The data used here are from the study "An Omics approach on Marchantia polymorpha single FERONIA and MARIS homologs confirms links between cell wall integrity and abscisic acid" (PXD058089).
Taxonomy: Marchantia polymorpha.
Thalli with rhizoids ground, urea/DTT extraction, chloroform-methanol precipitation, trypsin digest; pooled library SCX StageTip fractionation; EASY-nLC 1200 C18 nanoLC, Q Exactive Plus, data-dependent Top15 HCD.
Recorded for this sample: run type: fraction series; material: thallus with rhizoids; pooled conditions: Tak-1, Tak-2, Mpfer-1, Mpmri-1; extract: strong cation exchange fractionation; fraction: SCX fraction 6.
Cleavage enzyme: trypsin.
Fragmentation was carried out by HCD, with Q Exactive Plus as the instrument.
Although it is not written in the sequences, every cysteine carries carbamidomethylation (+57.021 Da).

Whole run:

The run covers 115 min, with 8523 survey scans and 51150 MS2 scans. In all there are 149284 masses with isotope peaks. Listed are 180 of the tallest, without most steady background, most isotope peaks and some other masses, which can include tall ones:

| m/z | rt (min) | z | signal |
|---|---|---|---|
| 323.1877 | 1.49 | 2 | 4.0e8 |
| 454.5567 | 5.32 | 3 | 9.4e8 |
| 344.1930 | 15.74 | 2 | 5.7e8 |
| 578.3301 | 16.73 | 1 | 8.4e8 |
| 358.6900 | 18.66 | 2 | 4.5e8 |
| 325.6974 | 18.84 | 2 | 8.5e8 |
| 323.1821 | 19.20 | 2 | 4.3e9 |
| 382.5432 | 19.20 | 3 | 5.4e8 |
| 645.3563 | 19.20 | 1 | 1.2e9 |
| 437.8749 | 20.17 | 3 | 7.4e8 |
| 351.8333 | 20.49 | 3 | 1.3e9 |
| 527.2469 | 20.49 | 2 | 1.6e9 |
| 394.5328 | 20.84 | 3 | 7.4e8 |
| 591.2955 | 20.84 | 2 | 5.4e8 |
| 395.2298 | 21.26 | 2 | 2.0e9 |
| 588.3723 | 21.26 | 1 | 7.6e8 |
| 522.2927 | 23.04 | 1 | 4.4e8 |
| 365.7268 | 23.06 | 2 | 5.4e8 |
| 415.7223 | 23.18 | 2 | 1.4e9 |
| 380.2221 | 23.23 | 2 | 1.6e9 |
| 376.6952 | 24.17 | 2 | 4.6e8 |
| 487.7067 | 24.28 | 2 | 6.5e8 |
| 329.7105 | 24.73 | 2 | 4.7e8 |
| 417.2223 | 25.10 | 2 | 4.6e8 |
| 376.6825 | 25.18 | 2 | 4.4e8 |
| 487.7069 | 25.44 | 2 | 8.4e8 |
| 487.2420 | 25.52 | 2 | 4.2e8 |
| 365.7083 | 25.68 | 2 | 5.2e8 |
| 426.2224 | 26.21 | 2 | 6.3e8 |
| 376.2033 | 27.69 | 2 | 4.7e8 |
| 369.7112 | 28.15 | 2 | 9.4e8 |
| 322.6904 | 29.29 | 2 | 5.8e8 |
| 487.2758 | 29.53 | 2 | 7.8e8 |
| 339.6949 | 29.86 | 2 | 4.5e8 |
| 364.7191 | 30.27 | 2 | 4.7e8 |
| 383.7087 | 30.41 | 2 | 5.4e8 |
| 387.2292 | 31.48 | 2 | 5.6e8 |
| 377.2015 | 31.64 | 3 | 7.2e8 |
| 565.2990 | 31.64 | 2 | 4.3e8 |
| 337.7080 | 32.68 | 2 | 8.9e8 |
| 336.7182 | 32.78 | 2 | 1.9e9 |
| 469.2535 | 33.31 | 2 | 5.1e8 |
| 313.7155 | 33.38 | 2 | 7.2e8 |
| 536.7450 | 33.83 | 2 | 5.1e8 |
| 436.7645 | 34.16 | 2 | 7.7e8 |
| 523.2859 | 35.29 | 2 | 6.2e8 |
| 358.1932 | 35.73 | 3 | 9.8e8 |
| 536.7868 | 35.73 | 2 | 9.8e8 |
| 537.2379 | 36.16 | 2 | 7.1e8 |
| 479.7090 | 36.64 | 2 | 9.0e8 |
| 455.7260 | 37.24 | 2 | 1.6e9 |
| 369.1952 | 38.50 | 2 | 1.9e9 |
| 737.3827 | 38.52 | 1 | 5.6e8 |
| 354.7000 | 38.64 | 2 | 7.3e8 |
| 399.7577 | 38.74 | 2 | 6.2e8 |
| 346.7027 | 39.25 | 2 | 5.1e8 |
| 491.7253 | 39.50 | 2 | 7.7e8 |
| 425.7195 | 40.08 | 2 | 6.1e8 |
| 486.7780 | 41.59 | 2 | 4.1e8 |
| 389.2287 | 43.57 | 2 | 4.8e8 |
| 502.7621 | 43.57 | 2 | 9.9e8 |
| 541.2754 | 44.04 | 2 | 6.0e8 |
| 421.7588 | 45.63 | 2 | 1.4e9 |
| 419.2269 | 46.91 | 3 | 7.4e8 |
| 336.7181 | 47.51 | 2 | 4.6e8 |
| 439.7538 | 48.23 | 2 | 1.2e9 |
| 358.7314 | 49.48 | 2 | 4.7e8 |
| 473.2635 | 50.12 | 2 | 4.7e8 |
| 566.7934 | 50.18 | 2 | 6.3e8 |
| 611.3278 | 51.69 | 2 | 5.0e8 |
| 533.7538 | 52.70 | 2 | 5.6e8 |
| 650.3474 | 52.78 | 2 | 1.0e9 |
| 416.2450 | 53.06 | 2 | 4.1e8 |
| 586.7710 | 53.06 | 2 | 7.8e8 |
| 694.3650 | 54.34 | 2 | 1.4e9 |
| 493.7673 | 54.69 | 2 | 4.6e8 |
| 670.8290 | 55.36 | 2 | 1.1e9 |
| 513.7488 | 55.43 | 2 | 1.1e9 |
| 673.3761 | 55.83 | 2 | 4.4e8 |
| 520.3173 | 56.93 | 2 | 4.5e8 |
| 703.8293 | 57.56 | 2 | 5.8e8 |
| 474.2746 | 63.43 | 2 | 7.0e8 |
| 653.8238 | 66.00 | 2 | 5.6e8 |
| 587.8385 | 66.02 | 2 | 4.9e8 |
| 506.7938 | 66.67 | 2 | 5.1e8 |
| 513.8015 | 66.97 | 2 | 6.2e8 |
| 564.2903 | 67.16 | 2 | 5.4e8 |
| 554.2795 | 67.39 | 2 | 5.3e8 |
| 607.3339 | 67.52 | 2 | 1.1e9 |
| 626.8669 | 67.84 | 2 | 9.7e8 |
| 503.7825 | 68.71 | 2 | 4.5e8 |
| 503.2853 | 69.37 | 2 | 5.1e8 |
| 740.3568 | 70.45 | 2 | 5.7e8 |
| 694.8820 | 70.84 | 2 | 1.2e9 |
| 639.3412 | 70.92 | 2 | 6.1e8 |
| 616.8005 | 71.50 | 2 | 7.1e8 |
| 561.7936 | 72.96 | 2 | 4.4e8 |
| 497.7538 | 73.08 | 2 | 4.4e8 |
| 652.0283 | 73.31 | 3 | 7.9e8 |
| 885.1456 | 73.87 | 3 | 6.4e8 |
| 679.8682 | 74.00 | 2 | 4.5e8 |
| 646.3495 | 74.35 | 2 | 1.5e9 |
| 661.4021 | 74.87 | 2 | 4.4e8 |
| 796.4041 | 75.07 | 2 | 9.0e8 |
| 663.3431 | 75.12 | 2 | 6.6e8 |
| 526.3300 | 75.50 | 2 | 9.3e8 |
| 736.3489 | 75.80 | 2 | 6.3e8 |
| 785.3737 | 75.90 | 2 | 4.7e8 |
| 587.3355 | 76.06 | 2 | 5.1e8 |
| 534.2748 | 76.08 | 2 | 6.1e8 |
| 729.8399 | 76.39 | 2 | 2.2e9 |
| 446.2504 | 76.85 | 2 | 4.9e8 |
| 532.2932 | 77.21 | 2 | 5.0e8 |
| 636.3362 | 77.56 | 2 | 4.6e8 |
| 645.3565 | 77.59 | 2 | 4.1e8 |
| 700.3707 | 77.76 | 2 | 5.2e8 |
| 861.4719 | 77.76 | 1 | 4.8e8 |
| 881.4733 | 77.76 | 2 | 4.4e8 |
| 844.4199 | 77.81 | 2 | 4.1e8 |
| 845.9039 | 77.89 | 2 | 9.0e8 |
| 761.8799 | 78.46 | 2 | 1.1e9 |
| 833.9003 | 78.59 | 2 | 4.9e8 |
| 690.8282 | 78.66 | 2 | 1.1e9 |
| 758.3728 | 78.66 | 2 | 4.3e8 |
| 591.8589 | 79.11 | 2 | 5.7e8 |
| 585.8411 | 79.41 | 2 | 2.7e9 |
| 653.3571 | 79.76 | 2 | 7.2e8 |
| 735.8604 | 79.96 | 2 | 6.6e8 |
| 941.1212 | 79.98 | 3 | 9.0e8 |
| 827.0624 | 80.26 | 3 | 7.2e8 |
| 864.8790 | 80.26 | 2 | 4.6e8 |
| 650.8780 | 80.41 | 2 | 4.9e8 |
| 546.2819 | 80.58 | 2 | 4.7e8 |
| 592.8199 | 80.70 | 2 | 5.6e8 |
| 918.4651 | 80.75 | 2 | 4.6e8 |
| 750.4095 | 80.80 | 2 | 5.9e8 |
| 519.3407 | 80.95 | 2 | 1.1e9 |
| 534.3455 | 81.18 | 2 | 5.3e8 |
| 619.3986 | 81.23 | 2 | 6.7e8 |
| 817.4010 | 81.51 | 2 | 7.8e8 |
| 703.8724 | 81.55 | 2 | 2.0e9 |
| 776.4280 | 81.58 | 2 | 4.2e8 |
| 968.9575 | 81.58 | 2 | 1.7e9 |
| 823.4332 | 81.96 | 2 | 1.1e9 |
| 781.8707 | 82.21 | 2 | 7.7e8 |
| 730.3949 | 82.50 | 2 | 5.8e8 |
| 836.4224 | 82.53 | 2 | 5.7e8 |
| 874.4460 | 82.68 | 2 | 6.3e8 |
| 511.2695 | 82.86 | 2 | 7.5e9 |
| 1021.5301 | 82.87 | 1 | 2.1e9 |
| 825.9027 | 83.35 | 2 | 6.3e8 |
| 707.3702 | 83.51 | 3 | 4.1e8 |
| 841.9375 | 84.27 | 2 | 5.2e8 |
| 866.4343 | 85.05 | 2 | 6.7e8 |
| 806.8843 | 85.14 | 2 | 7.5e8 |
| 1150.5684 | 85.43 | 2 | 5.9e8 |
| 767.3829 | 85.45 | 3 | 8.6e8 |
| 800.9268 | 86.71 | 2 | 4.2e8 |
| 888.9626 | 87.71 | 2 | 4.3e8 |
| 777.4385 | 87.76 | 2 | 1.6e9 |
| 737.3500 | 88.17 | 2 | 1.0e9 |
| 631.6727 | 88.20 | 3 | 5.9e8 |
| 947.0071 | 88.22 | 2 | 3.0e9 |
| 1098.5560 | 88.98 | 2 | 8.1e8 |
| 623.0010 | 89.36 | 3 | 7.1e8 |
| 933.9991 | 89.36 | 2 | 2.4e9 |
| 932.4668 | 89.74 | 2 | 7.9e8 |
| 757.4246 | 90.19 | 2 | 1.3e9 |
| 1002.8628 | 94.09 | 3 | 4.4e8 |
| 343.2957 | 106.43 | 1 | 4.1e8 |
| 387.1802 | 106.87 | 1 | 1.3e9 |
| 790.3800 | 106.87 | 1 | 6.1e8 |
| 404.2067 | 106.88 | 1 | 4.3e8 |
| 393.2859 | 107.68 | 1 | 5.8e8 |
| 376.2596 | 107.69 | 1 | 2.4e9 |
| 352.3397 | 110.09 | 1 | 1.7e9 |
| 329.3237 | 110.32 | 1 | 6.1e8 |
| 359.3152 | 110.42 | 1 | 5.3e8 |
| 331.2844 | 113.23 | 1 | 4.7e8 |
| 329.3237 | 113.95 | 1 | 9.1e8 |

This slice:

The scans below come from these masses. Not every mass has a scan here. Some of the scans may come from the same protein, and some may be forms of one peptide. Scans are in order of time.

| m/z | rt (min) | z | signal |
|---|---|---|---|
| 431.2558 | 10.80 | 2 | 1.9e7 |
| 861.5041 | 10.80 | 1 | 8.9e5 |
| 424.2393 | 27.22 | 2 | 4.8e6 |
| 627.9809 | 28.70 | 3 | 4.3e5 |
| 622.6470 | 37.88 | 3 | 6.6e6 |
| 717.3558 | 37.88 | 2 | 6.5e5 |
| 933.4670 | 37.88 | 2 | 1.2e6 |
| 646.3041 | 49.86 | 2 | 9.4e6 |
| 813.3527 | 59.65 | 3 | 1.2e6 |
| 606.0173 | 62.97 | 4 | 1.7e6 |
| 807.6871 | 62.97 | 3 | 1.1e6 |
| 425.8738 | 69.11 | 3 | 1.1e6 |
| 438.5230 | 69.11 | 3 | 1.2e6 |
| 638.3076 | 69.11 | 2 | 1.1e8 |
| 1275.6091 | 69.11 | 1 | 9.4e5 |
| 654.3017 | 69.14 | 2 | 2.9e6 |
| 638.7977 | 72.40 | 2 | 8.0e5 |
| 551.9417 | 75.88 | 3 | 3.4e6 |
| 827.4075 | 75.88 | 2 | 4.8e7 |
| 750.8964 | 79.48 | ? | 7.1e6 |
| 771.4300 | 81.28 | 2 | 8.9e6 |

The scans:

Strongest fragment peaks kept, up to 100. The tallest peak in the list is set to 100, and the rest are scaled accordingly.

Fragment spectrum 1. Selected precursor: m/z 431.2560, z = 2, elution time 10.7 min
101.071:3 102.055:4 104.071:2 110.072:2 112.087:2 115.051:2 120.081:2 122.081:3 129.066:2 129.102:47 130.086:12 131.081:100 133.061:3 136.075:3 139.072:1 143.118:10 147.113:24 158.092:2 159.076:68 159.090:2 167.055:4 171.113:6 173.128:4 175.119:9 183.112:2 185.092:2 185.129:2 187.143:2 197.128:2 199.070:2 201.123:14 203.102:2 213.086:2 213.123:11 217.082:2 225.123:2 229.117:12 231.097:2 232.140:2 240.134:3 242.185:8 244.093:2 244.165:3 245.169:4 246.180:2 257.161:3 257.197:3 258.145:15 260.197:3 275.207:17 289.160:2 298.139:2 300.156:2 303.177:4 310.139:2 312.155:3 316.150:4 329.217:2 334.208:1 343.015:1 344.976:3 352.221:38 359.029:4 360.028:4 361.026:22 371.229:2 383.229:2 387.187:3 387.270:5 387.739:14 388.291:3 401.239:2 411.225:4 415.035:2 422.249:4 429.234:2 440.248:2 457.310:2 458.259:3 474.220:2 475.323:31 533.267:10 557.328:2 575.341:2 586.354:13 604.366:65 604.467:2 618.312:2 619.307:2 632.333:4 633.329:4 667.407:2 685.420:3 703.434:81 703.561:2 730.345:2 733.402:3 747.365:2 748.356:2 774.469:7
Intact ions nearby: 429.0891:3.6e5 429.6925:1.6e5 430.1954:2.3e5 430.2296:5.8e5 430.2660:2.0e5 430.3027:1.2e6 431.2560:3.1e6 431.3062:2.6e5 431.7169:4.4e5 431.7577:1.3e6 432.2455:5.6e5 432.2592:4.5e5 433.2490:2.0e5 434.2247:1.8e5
Assignment: SAVESLKK
Match confidence: secure, 99%
Also possible: none
Protein: Cyanate hydratase (CYN, A0A176VHU2)
Peak labels: {"102.055": "E immonium", "129.102": "y1-18", "130.086": "y1-17", "131.081": "a2", "143.118": "internal AV-28", "147.113": "y1", "159.076": "b2", "171.113": "internal AV", "173.128": "internal SL-28", "183.112": "internal SL-18", "199.070": "internal ES-18", "201.123": "internal SL", "217.082": "internal ES", "229.117": "internal VE", "240.134": "b3-18", "242.185": "internal LK", "257.197": "y2-18", "258.145": "b3", "275.207": "y2", "298.139": "internal VES-18", "300.156": "internal AVE", "316.150": "internal VES", "329.217": "internal SLK", "352.221": "y6(2+)", "387.187": "b4", "387.739": "y7(2+)", "388.291": "y3", "422.249": "precursor-18(2+)", "429.234": "internal VESL", "457.310": "y4-18", "458.259": "internal ESLK", "474.220": "b5", "475.323": "y4", "586.354": "y5-18", "604.366": "y5", "685.420": "y6-18", "703.434": "y6", "774.469": "y7"}

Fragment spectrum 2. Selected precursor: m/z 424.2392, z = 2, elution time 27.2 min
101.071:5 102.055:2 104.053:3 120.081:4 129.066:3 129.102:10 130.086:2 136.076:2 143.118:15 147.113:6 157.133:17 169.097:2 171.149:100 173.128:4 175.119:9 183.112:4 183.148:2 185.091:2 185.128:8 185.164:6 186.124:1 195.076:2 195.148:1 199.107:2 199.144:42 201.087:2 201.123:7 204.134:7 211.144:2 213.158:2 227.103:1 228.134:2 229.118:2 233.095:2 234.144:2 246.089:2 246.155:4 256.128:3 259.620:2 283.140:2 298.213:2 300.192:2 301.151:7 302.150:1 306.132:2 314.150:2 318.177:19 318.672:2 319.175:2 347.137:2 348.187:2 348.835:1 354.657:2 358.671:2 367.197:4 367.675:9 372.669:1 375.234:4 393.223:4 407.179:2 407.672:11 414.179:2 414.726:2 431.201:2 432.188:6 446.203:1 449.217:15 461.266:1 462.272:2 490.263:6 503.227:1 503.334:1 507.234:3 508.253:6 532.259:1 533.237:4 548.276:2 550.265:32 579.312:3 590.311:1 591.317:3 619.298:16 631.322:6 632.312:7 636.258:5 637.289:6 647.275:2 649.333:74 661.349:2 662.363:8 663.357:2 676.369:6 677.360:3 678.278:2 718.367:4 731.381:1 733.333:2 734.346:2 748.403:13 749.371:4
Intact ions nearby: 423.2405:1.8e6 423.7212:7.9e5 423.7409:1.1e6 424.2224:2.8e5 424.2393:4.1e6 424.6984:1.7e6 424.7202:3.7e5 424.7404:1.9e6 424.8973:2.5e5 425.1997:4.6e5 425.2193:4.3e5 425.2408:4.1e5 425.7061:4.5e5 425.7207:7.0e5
Assignment: VVVTMNGK
Match confidence: secure, 99%
Also possible: none
Protein: Cyanate hydratase (CYN, A0A176VHU2)
Peak labels: {"104.053": "M immonium", "129.102": "y1-18", "130.086": "y1-17", "147.113": "y1", "171.149": "a2", "173.128": "internal VT-28", "183.112": "internal VT-18", "186.124": "y2-18", "199.144": "b2", "201.123": "internal VT", "204.134": "y2", "233.095": "internal TM", "246.089": "internal MN", "298.213": "b3", "300.192": "internal VVT", "301.151": "y3-17", "318.177": "y3", "347.137": "internal TMN", "432.188": "y4-17", "446.203": "internal VTMN", "449.217": "y4", "532.259": "y5-18", "533.237": "y5-17", "550.265": "y5", "631.322": "y6-18", "632.312": "y6-17", "649.333": "y6", "731.381": "y7-17", "748.403": "y7"}

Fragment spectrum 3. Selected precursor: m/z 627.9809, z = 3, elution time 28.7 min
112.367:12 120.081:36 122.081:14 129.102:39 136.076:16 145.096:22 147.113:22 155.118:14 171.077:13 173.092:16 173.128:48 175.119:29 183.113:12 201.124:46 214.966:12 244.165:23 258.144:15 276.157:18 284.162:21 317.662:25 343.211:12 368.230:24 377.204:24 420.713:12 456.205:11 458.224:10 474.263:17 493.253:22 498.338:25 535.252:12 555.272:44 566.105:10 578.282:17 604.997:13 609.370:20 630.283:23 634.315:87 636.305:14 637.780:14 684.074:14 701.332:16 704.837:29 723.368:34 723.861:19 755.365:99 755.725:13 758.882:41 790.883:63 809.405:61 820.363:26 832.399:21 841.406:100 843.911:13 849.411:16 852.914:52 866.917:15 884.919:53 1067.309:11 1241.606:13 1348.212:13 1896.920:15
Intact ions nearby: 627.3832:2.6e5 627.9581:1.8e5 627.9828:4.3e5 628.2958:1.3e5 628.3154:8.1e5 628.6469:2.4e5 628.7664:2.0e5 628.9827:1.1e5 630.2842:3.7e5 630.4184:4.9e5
Assignment: LSTATTRPTEGGSM(ox)VTEK
Match confidence: probable, 90%
Also possible: none
Protein: Uncharacterized protein (AXG93_793s1010, A0A176W265)
Peak labels: {"129.102": "y1-18", "147.113": "y1", "173.128": "a2", "183.113": "b2-18", "201.124": "b2", "258.144": "y2-18", "276.157": "y2", "284.162": "b3-18", "377.204": "y3", "474.263": "b5", "578.282": "b12-17(2+)", "704.837": "y13(2+)", "723.368": "y14-64(2+)", "755.365": "y14(2+)", "758.882": "y15-64(2+)", "790.883": "y15(2+)", "809.405": "y16-64(2+)", "832.399": "y16-18(2+)", "841.406": "y16(2+)", "884.919": "y17(2+)", "1241.606": "b13-18"}

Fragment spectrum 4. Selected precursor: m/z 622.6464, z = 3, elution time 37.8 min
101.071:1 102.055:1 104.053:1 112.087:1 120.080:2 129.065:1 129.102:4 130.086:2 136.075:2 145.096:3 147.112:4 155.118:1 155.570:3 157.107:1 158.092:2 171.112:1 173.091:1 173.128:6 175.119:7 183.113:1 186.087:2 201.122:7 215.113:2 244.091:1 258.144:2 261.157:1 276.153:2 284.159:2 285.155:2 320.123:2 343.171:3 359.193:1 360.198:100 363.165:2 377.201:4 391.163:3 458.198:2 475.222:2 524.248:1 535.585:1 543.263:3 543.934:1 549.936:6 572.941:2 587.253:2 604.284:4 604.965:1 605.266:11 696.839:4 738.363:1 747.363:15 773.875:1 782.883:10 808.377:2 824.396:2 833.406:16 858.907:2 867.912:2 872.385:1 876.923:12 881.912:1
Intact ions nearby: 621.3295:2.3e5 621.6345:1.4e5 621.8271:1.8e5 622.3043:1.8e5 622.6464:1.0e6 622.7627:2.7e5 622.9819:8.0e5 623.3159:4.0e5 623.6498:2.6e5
Relative to scan 3, this peptide measures about 16.00 Da lighter. Shared peaks include scan 3's b2, y1, y2 and y3. Shifted by that mass, divided by the ion's charge: scan 3's y13(2+) to 696.839, y14(2+) to 747.363, y15(2+) to 782.883, y16(2+) to 833.406, y17(2+) to 876.923.
Assignment: LSTATTRPTEGGSMVTEK
Match confidence: secure, 99%
Also possible: none
Protein: Uncharacterized protein (AXG93_793s1010, A0A176W265)
Peak labels: {"102.055": "E immonium", "104.053": "M immonium", "112.087": "R-17 immonium", "129.102": "y1-18", "130.086": "y1-17", "147.112": "y1", "173.128": "a2", "183.113": "b2-18", "201.122": "b2", "244.091": "internal EGG", "258.144": "y2-18", "276.153": "y2", "284.159": "b3-18", "359.193": "y3-18", "377.201": "y3", "696.839": "y13(2+)", "738.363": "y14-18(2+)", "747.363": "y14(2+)", "773.875": "y15-18(2+)", "782.883": "y15(2+)", "808.377": "y8", "824.396": "y16-18(2+)", "833.406": "y16(2+)", "867.912": "y17-18(2+)", "876.923": "y17(2+)"}

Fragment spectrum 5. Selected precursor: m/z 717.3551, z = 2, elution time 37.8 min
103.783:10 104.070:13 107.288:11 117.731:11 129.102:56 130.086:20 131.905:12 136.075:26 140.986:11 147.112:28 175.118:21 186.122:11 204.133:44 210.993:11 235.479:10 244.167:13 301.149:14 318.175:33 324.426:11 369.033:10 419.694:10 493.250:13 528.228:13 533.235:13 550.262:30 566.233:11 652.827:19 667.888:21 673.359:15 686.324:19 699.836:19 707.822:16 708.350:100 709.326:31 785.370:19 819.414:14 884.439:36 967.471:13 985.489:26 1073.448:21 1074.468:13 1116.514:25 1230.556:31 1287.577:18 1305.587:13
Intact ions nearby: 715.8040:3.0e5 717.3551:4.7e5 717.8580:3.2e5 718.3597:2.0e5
Against scan 2, the neutral mass is about 586.23 Da heavier. Recurring here: that scan's y1, y2, y3 and y5. Moved by the same mass: scan 2's b2 to 785.370 (b7 here), b3 to 884.439 (b8 here).
Assignment: EGEDRVVVTMNGK
Match confidence: secure, 99%
Also possible: none
Protein: Cyanate hydratase (CYN, A0A176VHU2)
Peak labels: {"129.102": "y1-18", "130.086": "y1-17", "147.112": "y1", "186.122": "y2-18", "204.133": "y2", "301.149": "y3-17", "318.175": "y3", "493.250": "b9(2+)", "533.235": "y5-17", "550.262": "y5", "652.827": "y12(2+)", "708.350": "precursor-18(2+)", "785.370": "b7", "884.439": "b8", "967.471": "b9-18", "985.489": "b9", "1116.514": "b10", "1230.556": "b11", "1287.577": "b12"}

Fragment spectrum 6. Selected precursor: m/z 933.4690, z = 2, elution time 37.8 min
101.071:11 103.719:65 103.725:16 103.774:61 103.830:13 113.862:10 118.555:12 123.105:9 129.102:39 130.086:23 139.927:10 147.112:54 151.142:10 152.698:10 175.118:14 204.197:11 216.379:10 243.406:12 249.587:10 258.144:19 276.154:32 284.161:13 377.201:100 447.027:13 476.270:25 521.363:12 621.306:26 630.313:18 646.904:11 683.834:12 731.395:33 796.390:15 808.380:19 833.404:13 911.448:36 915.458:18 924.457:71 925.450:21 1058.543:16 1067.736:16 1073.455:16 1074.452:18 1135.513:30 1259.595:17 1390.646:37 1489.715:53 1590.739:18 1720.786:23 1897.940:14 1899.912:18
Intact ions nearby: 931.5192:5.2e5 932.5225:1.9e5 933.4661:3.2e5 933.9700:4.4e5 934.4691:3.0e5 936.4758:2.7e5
The same neutral mass as scan 4, in a different charge state and at about the same time. Shared peaks include that scan's y1, y2, y3, y8 and y16(2+).
Assignment: LSTATTRPTEGGSMVTEK
Match confidence: probable, 90%
Also possible: none
Protein: Uncharacterized protein (AXG93_793s1010, A0A176W265)
Peak labels: {"129.102": "y1-18", "130.086": "y1-17", "147.112": "y1", "258.144": "y2-18", "276.154": "y2", "284.161": "b3-18", "377.201": "y3", "476.270": "y4", "621.306": "b13-18(2+)", "630.313": "b13(2+)", "731.395": "b7", "808.380": "y8", "833.404": "y16(2+)", "924.457": "precursor-18(2+)", "1058.543": "b10", "1135.513": "y11", "1390.646": "b14", "1489.715": "b15"}

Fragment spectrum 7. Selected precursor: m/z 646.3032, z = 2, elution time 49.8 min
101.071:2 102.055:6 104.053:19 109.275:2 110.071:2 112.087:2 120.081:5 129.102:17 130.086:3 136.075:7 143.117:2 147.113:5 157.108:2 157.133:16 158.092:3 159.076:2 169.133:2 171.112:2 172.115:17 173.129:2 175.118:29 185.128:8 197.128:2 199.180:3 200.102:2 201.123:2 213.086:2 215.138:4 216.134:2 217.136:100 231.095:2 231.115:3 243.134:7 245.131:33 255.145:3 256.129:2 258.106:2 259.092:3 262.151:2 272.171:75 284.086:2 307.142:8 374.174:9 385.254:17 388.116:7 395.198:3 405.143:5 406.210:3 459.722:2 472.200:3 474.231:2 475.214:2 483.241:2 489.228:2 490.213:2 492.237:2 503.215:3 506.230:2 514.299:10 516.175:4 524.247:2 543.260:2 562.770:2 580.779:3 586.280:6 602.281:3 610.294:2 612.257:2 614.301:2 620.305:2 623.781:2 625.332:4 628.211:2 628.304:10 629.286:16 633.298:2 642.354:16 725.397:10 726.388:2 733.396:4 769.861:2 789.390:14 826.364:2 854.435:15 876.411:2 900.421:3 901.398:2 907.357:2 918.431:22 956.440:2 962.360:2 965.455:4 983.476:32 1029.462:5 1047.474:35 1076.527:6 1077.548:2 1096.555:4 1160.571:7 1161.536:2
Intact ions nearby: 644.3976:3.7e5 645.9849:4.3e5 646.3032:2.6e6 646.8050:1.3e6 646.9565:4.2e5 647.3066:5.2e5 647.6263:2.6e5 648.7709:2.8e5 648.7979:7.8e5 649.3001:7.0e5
Assignment: MLEEM(ox)QEIPR
Match confidence: secure, 99%
Also possible: none
Protein: Cyanate hydratase (CYN, A0A176VHU2)
Peak labels: {"101.071": "Q immonium", "102.055": "E immonium", "104.053": "M immonium", "112.087": "R-17 immonium", "157.108": "y1-18", "158.092": "y1-17", "175.118": "y1", "215.138": "internal LE-28", "217.136": "a2", "231.095": "internal EE-28", "243.134": "internal LE", "245.131": "b2", "255.145": "y2-17", "258.106": "internal QE", "259.092": "internal EE", "272.171": "y2", "374.174": "b3", "385.254": "y3", "395.198": "y6(2+)", "405.143": "internal EM(ox)Q", "459.722": "y7(2+)", "503.215": "b4", "514.299": "y4", "524.247": "y8(2+)", "580.779": "y9(2+)", "614.301": "precursor-64(2+)", "625.332": "y5-17", "642.354": "y5", "789.390": "y6", "854.435": "y7-64", "900.421": "y7-18", "901.398": "y7-17", "907.357": "b7", "918.431": "y7", "956.440": "b8-64", "983.476": "y8-64", "1029.462": "y8-18", "1047.474": "y8", "1096.555": "y9-64"}

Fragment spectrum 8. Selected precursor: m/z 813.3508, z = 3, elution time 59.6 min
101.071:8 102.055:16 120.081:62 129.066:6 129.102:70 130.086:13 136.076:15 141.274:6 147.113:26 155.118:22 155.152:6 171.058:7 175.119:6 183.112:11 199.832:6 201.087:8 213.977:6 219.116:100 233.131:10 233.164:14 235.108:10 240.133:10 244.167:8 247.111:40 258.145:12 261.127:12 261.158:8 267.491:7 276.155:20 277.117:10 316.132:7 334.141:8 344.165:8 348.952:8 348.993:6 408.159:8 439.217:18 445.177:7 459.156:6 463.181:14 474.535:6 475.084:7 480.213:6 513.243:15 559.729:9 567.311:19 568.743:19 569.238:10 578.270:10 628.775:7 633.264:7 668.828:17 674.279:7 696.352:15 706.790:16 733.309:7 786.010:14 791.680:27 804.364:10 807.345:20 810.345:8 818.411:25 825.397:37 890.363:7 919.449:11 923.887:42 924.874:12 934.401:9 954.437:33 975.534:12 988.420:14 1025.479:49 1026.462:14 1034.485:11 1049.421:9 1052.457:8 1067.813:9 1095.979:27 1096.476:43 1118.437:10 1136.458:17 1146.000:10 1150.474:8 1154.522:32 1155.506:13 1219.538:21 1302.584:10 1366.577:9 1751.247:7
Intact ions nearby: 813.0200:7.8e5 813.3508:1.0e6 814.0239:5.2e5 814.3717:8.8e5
Assignment: M(ox)VSEKPMDDSFEAEEEKYEK via the M+1 peak
Match confidence: secure, 99%
Also possible: none
Protein: Uncharacterized protein (AXG93_793s1010, A0A176W265)
Peak labels: {"102.055": "E immonium", "120.081": "F immonium", "129.102": "y1-18", "130.086": "y1-17", "136.076": "Y immonium", "147.113": "y1", "183.112": "b2-64", "201.087": "internal EA", "219.116": "a2", "235.108": "internal SF", "247.111": "b2", "258.145": "y2-18", "276.155": "y2", "277.117": "internal FE", "316.132": "b3-18", "334.141": "b3", "439.217": "y3", "445.177": "b4-18", "459.156": "internal PMDD", "463.181": "b4", "513.243": "y8(2+)", "559.729": "b10-18(2+)", "567.311": "y4", "633.264": "b11-18(2+)", "696.352": "y5", "706.790": "b12(2+)", "733.309": "b13-18(2+)", "791.680": "precursor-64(3+)", "807.345": "precursor-17(3+)", "825.397": "y6", "923.887": "y15(2+)", "934.401": "b8", "954.437": "y7", "1025.479": "y8", "1049.421": "b9", "1052.457": "y17(2+)", "1095.979": "y18(2+)", "1096.476": "y18(2+) iso1", "1118.437": "b10-18", "1136.458": "b10", "1154.522": "y9"}

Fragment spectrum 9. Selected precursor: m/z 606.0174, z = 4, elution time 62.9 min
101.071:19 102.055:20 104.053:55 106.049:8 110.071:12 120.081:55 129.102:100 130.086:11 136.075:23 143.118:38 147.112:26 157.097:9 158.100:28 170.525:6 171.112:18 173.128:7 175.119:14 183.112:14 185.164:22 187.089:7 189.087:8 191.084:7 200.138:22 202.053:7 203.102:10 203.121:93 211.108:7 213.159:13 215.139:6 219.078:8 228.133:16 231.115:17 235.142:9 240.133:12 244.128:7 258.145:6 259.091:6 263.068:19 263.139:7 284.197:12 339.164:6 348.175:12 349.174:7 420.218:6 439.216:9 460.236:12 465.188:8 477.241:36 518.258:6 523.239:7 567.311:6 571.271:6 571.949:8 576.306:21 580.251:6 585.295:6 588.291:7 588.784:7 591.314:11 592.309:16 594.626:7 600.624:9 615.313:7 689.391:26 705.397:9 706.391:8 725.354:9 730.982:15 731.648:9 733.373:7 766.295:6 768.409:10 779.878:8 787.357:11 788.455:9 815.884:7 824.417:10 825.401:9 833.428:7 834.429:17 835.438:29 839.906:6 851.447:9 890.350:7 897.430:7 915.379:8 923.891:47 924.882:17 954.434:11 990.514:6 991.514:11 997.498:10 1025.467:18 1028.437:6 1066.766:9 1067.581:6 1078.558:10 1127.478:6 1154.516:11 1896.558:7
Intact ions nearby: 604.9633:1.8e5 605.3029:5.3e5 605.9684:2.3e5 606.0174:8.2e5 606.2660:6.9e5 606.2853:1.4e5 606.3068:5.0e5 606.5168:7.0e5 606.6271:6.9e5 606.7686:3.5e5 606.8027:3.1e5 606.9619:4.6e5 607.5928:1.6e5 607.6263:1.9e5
Assignment: MVSEKPMDDSFEAEEEKYEK
Match confidence: probable, 90%
Also possible: none
Protein: Uncharacterized protein (AXG93_793s1010, A0A176W265)
Peak labels: {"102.055": "E immonium", "104.053": "M immonium", "120.081": "F immonium", "129.102": "y1-18", "130.086": "y1-17", "136.075": "Y immonium", "147.112": "y1", "203.121": "a2", "211.108": "y3-18(2+)", "231.115": "b2", "258.145": "y2-18", "439.216": "y3", "567.311": "y4", "730.982": "y18(3+)", "825.401": "y6", "915.379": "y15-17(2+)", "923.891": "y15(2+)", "954.434": "y7", "1025.467": "y8", "1154.516": "y9"}

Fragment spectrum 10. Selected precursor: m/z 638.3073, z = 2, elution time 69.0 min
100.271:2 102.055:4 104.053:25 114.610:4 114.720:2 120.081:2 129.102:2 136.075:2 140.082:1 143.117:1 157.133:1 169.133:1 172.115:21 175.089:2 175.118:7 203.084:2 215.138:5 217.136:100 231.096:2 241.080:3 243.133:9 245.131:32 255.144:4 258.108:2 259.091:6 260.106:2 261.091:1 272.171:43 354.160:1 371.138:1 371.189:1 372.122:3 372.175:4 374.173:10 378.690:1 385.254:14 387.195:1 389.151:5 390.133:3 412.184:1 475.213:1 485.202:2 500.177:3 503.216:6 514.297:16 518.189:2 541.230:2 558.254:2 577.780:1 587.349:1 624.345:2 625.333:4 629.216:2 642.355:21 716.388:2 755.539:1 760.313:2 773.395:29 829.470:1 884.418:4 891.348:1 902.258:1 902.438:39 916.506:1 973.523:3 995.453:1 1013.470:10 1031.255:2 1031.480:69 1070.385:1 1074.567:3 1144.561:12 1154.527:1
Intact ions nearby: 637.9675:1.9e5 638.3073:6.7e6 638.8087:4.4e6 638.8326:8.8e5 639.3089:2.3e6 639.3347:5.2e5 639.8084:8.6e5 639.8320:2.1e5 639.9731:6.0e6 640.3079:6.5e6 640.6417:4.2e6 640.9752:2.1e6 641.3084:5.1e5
Against scan 7, the neutral mass is about 15.99 Da lighter. Shared peaks include that scan's b2, b3, b4, y1, y2, y3, y4 and y5. Moved by the same mass: scan 7's b7 to 891.348, y6 to 773.395, y7 to 902.438, y8 to 1031.480.
Assignment: MLEEMQEIPR
Match confidence: secure, 99%
Also possible: none
Protein: Cyanate hydratase (CYN, A0A176VHU2)
Peak labels: {"102.055": "E immonium", "104.053": "M immonium", "175.118": "y1", "215.138": "internal LE-28", "217.136": "a2", "231.096": "internal EE-28", "241.080": "internal EE-18", "243.133": "internal LE", "245.131": "b2", "255.144": "y2-17", "258.108": "internal QE", "259.091": "internal EE", "260.106": "internal MQ", "261.091": "internal EM", "272.171": "y2", "371.189": "internal QEI", "372.122": "internal EEM-18", "372.175": "internal LEE", "374.173": "b3", "378.690": "y6-17(2+)", "385.254": "y3", "390.133": "internal EEM", "485.202": "b4-18", "503.216": "b4", "514.297": "y4", "518.189": "internal EEMQ", "624.345": "y5-18", "625.333": "y5-17", "642.355": "y5", "773.395": "y6", "884.418": "y7-18", "891.348": "b7", "902.438": "y7", "1013.470": "y8-18", "1031.480": "y8", "1144.561": "y9"}

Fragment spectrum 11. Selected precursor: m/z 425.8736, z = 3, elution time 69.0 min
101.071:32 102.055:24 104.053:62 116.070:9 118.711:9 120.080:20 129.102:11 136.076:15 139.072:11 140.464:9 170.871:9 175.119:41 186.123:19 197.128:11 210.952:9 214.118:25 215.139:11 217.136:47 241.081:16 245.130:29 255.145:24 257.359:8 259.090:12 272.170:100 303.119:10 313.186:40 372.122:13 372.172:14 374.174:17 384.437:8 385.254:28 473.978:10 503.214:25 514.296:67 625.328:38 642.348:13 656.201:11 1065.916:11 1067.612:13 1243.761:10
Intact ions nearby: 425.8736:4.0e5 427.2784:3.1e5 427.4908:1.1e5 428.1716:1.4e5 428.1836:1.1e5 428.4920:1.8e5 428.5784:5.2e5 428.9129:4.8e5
The same neutral mass as scan 10, in a different charge state and at about the same time. Shared peaks include scan 10's b2, b3, b4, y1, y2, y3, y4 and y5.
Assignment: MLEEMQEIPR
Match confidence: secure, 99%
Also possible: none
Protein: Cyanate hydratase (CYN, A0A176VHU2)
Peak labels: {"101.071": "Q immonium", "102.055": "E immonium", "104.053": "M immonium", "175.119": "y1", "217.136": "a2", "241.081": "internal EE-18", "245.130": "b2", "255.145": "y2-17", "259.090": "internal EE", "272.170": "y2", "372.172": "internal LEE", "374.174": "b3", "385.254": "y3", "503.214": "b4", "514.296": "y4", "625.328": "y5-17", "642.348": "y5"}

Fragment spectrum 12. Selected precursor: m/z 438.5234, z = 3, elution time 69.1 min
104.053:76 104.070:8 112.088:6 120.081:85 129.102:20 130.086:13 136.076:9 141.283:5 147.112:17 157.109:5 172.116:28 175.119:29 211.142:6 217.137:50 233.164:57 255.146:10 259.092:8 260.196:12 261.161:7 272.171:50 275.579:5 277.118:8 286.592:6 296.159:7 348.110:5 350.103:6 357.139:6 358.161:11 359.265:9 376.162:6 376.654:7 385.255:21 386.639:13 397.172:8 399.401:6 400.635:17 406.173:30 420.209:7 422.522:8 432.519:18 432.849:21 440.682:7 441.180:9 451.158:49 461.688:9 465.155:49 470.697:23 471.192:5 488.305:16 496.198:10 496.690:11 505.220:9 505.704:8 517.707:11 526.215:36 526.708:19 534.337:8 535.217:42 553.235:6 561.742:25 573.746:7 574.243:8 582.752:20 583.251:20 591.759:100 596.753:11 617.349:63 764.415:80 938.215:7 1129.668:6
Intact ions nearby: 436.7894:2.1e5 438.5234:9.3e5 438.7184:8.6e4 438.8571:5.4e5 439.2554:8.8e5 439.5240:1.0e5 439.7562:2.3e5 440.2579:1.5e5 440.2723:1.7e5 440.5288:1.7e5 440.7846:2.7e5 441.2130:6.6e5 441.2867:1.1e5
Relative to scan 10, this peptide measures about 37.95 Da heavier. The peaks in common include scan 10's y1, y2 and y3.
Assignment: MLEEMQEIPR plus a calcium ion in place of two protons (+37.947 Da), site not determined
Match confidence: probable, 90%
Also possible: none
Protein: Cyanate hydratase (CYN, A0A176VHU2)
Peak labels: {"104.053": "M immonium", "112.088": "R-17 immonium", "157.109": "y1-18", "175.119": "y1", "211.142": "internal IP", "217.137": "a2", "255.146": "y2-17", "259.092": "internal EE", "272.171": "y2", "385.255": "y3", "397.172": "y6-18(2+)", "406.173": "y6(2+)", "432.519": "precursor-18(3+)", "432.849": "precursor-17(3+)", "461.688": "y7-18(2+)", "470.697": "y7(2+)", "526.215": "y8-18(2+)", "526.708": "y8-17(2+)", "535.217": "y8(2+)", "582.752": "y9-18(2+)", "583.251": "y9-17(2+)", "591.759": "y9(2+)"}

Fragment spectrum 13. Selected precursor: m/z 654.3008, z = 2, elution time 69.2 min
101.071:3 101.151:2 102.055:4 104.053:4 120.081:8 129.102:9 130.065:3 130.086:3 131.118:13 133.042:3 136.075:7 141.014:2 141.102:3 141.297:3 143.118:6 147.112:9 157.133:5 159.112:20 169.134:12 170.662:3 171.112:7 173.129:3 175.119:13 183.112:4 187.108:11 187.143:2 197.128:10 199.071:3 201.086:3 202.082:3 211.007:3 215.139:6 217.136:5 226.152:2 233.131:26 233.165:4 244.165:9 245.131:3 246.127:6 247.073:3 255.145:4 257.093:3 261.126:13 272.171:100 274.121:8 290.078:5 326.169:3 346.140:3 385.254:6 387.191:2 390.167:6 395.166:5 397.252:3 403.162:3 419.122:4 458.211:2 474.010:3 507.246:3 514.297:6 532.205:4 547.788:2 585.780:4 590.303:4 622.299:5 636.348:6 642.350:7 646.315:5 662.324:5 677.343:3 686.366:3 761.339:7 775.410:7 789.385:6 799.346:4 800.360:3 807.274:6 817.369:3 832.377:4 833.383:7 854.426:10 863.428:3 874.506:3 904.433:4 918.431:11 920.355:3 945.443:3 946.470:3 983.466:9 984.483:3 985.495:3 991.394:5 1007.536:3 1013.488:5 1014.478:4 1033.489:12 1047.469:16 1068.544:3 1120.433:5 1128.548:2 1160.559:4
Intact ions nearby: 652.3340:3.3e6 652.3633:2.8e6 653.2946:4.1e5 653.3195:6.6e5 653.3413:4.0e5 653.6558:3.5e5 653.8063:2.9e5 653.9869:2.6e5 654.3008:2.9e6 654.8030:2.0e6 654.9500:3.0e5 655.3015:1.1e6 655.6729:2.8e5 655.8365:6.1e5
Against scan 7, this peptide measures about 16.00 Da heavier. Recurring here: that scan's y1, y2, y3, y4, y5, y6, y7 and y8. Shifted by that mass: that scan's b2 to 261.126, b3 to 390.167.
Assignment: M(ox)LEEM(ox)QEIPR
Match confidence: secure, 99%
Also possible: none
Protein: Cyanate hydratase (CYN, A0A176VHU2)
Peak labels: {"101.071": "Q immonium", "102.055": "E immonium", "104.053": "M immonium", "175.119": "y1", "197.128": "b2-64", "233.131": "a2", "255.145": "y2-17", "261.126": "b2", "272.171": "y2", "326.169": "b3-64", "385.254": "y3", "390.167": "b3", "514.297": "y4", "622.299": "precursor-64(2+)", "642.350": "y5", "789.385": "y6", "918.431": "y7", "1047.469": "y8", "1160.559": "y9"}

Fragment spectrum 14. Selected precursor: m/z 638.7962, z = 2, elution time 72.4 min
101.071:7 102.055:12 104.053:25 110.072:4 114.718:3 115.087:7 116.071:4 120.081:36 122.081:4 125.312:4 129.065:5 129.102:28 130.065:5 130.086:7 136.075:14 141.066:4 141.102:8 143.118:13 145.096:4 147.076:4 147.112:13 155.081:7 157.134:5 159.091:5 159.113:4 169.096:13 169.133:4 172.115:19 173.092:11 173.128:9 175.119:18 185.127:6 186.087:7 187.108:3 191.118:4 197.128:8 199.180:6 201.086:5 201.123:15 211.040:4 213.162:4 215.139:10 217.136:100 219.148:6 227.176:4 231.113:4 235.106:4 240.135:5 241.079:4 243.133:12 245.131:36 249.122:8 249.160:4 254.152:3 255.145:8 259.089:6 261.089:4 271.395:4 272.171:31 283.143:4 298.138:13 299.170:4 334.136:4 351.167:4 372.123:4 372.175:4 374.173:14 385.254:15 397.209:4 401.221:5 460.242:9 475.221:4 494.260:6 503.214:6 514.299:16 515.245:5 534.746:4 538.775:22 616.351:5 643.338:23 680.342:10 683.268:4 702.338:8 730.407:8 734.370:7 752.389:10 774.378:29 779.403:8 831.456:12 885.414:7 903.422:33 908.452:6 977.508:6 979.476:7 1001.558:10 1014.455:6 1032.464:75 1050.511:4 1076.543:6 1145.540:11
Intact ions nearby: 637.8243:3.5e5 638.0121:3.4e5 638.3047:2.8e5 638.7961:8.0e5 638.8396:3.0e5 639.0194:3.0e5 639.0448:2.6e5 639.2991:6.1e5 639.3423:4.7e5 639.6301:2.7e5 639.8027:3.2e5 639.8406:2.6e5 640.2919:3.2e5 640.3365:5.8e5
Compared with scan 10, this peptide measures about 0.98 Da heavier. Shared peaks include that scan's b2, b3, b4, y1, y2, y3 and y4. Moved by the same mass: scan 10's y5 to 643.338, y6 to 774.378, y7 to 903.422, y8 to 1032.464, y9 to 1145.540.
Assignment: MLEEMQ(deam)EIPR
Match confidence: secure, 99%
Also possible: none
Protein: Cyanate hydratase (CYN, A0A176VHU2)
Peak labels: {"102.055": "E immonium", "104.053": "M immonium", "175.119": "y1", "215.139": "internal LE-28", "217.136": "a2", "241.079": "internal EE-18", "243.133": "internal LE", "245.131": "b2", "255.145": "y2-17", "259.089": "internal EE", "261.089": "internal EM", "272.171": "y2", "372.175": "internal LEE", "374.173": "b3", "385.254": "y3", "475.221": "a4", "503.214": "b4", "514.299": "y4", "643.338": "y5", "774.378": "y6", "885.414": "y7-18", "903.422": "y7", "1014.455": "y8-18", "1032.464": "y8", "1145.540": "y9"}

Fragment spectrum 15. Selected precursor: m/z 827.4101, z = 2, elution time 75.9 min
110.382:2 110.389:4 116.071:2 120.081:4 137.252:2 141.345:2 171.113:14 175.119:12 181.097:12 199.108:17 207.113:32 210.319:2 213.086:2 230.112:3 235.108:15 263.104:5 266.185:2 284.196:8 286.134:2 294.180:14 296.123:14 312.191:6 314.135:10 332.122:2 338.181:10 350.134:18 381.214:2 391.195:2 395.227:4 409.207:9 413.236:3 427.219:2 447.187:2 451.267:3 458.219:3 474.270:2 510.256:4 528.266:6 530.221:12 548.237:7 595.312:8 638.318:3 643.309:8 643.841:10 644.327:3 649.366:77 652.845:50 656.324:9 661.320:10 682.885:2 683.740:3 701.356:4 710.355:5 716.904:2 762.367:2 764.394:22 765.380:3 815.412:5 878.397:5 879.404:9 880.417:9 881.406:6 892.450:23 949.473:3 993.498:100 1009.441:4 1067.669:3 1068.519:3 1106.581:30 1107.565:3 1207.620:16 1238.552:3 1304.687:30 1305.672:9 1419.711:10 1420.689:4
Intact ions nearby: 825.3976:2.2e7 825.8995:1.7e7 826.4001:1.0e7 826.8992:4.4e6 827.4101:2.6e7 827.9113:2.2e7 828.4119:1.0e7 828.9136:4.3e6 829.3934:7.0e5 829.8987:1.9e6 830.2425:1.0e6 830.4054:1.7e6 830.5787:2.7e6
Assignment: SFDPTITQDPTIYR
Match confidence: secure, 99%
Also possible: none
Protein: Cyanate hydratase (CYN, A0A176VHU2)
Peak labels: {"120.081": "F immonium", "171.113": "internal PT-28", "175.119": "y1", "181.097": "internal PT-18", "199.108": "internal PT", "207.113": "a2", "213.086": "internal DP", "230.112": "internal TQ", "235.108": "b2", "263.104": "internal FD", "294.180": "internal PTI-18", "296.123": "internal DPT-18", "312.191": "internal PTI", "314.135": "internal DPT", "332.122": "b3-18", "338.181": "y2", "350.134": "b3", "413.236": "internal PTIT", "427.219": "internal DPTI", "447.187": "b4", "451.267": "y3", "530.221": "b5-18", "548.237": "b5", "595.312": "y10-18(2+)", "643.309": "b6-18", "643.841": "y11-18(2+)", "644.327": "y11-17(2+)", "649.366": "y5", "652.845": "y11(2+)", "656.324": "internal PTITQD", "661.320": "b6", "701.356": "y12-18(2+)", "710.355": "y12(2+)", "762.367": "b7", "764.394": "y6", "892.450": "y7", "993.498": "y8", "1106.581": "y9", "1207.620": "y10", "1304.687": "y11", "1419.711": "y12"}

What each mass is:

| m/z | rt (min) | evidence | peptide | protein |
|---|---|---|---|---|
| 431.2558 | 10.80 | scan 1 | SAVESLKK | CYN |
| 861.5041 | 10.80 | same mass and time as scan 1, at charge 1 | SAVESLKK | CYN |
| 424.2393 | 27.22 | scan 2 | VVVTMNGK | CYN |
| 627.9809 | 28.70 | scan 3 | LSTATTRPTEGGSM(ox)VTEK | Uncharacterized protein (A0A176W265) |
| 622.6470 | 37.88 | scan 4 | LSTATTRPTEGGSMVTEK | Uncharacterized protein (A0A176W265) |
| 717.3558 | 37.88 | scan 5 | EGEDRVVVTMNGK | CYN |
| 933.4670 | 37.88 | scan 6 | LSTATTRPTEGGSMVTEK | Uncharacterized protein (A0A176W265) |
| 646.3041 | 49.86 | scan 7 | MLEEM(ox)QEIPR | CYN |
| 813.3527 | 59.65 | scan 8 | M(ox)VSEKPMDDSFEAEEEKYEK via the M+1 peak | Uncharacterized protein (A0A176W265) |
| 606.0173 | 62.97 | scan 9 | MVSEKPMDDSFEAEEEKYEK | Uncharacterized protein (A0A176W265) |
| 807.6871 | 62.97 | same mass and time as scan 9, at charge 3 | MVSEKPMDDSFEAEEEKYEK | Uncharacterized protein (A0A176W265) |
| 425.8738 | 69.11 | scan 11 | MLEEMQEIPR | CYN |
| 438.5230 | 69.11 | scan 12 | MLEEMQEIPR plus a calcium ion in place of two protons (+37.947 Da), site not determined | CYN |
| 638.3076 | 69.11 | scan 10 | MLEEMQEIPR | CYN |
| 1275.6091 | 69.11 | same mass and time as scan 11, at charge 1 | MLEEMQEIPR | CYN |
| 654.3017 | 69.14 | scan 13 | M(ox)LEEM(ox)QEIPR | CYN |
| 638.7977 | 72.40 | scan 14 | MLEEMQ(deam)EIPR | CYN |
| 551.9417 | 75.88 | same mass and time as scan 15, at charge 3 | SFDPTITQDPTIYR | CYN |
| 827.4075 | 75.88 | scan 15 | SFDPTITQDPTIYR | CYN |
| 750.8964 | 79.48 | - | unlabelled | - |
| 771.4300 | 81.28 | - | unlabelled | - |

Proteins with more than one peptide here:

- Scans 1, 2, 5, 7, 10, 11, 12, 13, 14 and 15: 5 peptides of Cyanate hydratase (CYN, A0A176VHU2). These scans cover residues 51-58, 67-76, 78-91 and 132-144 of its 163 residues.
- Scans 3, 4, 6, 8 and 9: 2 peptides of Uncharacterized protein (AXG93_793s1010, A0A176W265). These scans cover residues 58-95 of its 237 residues.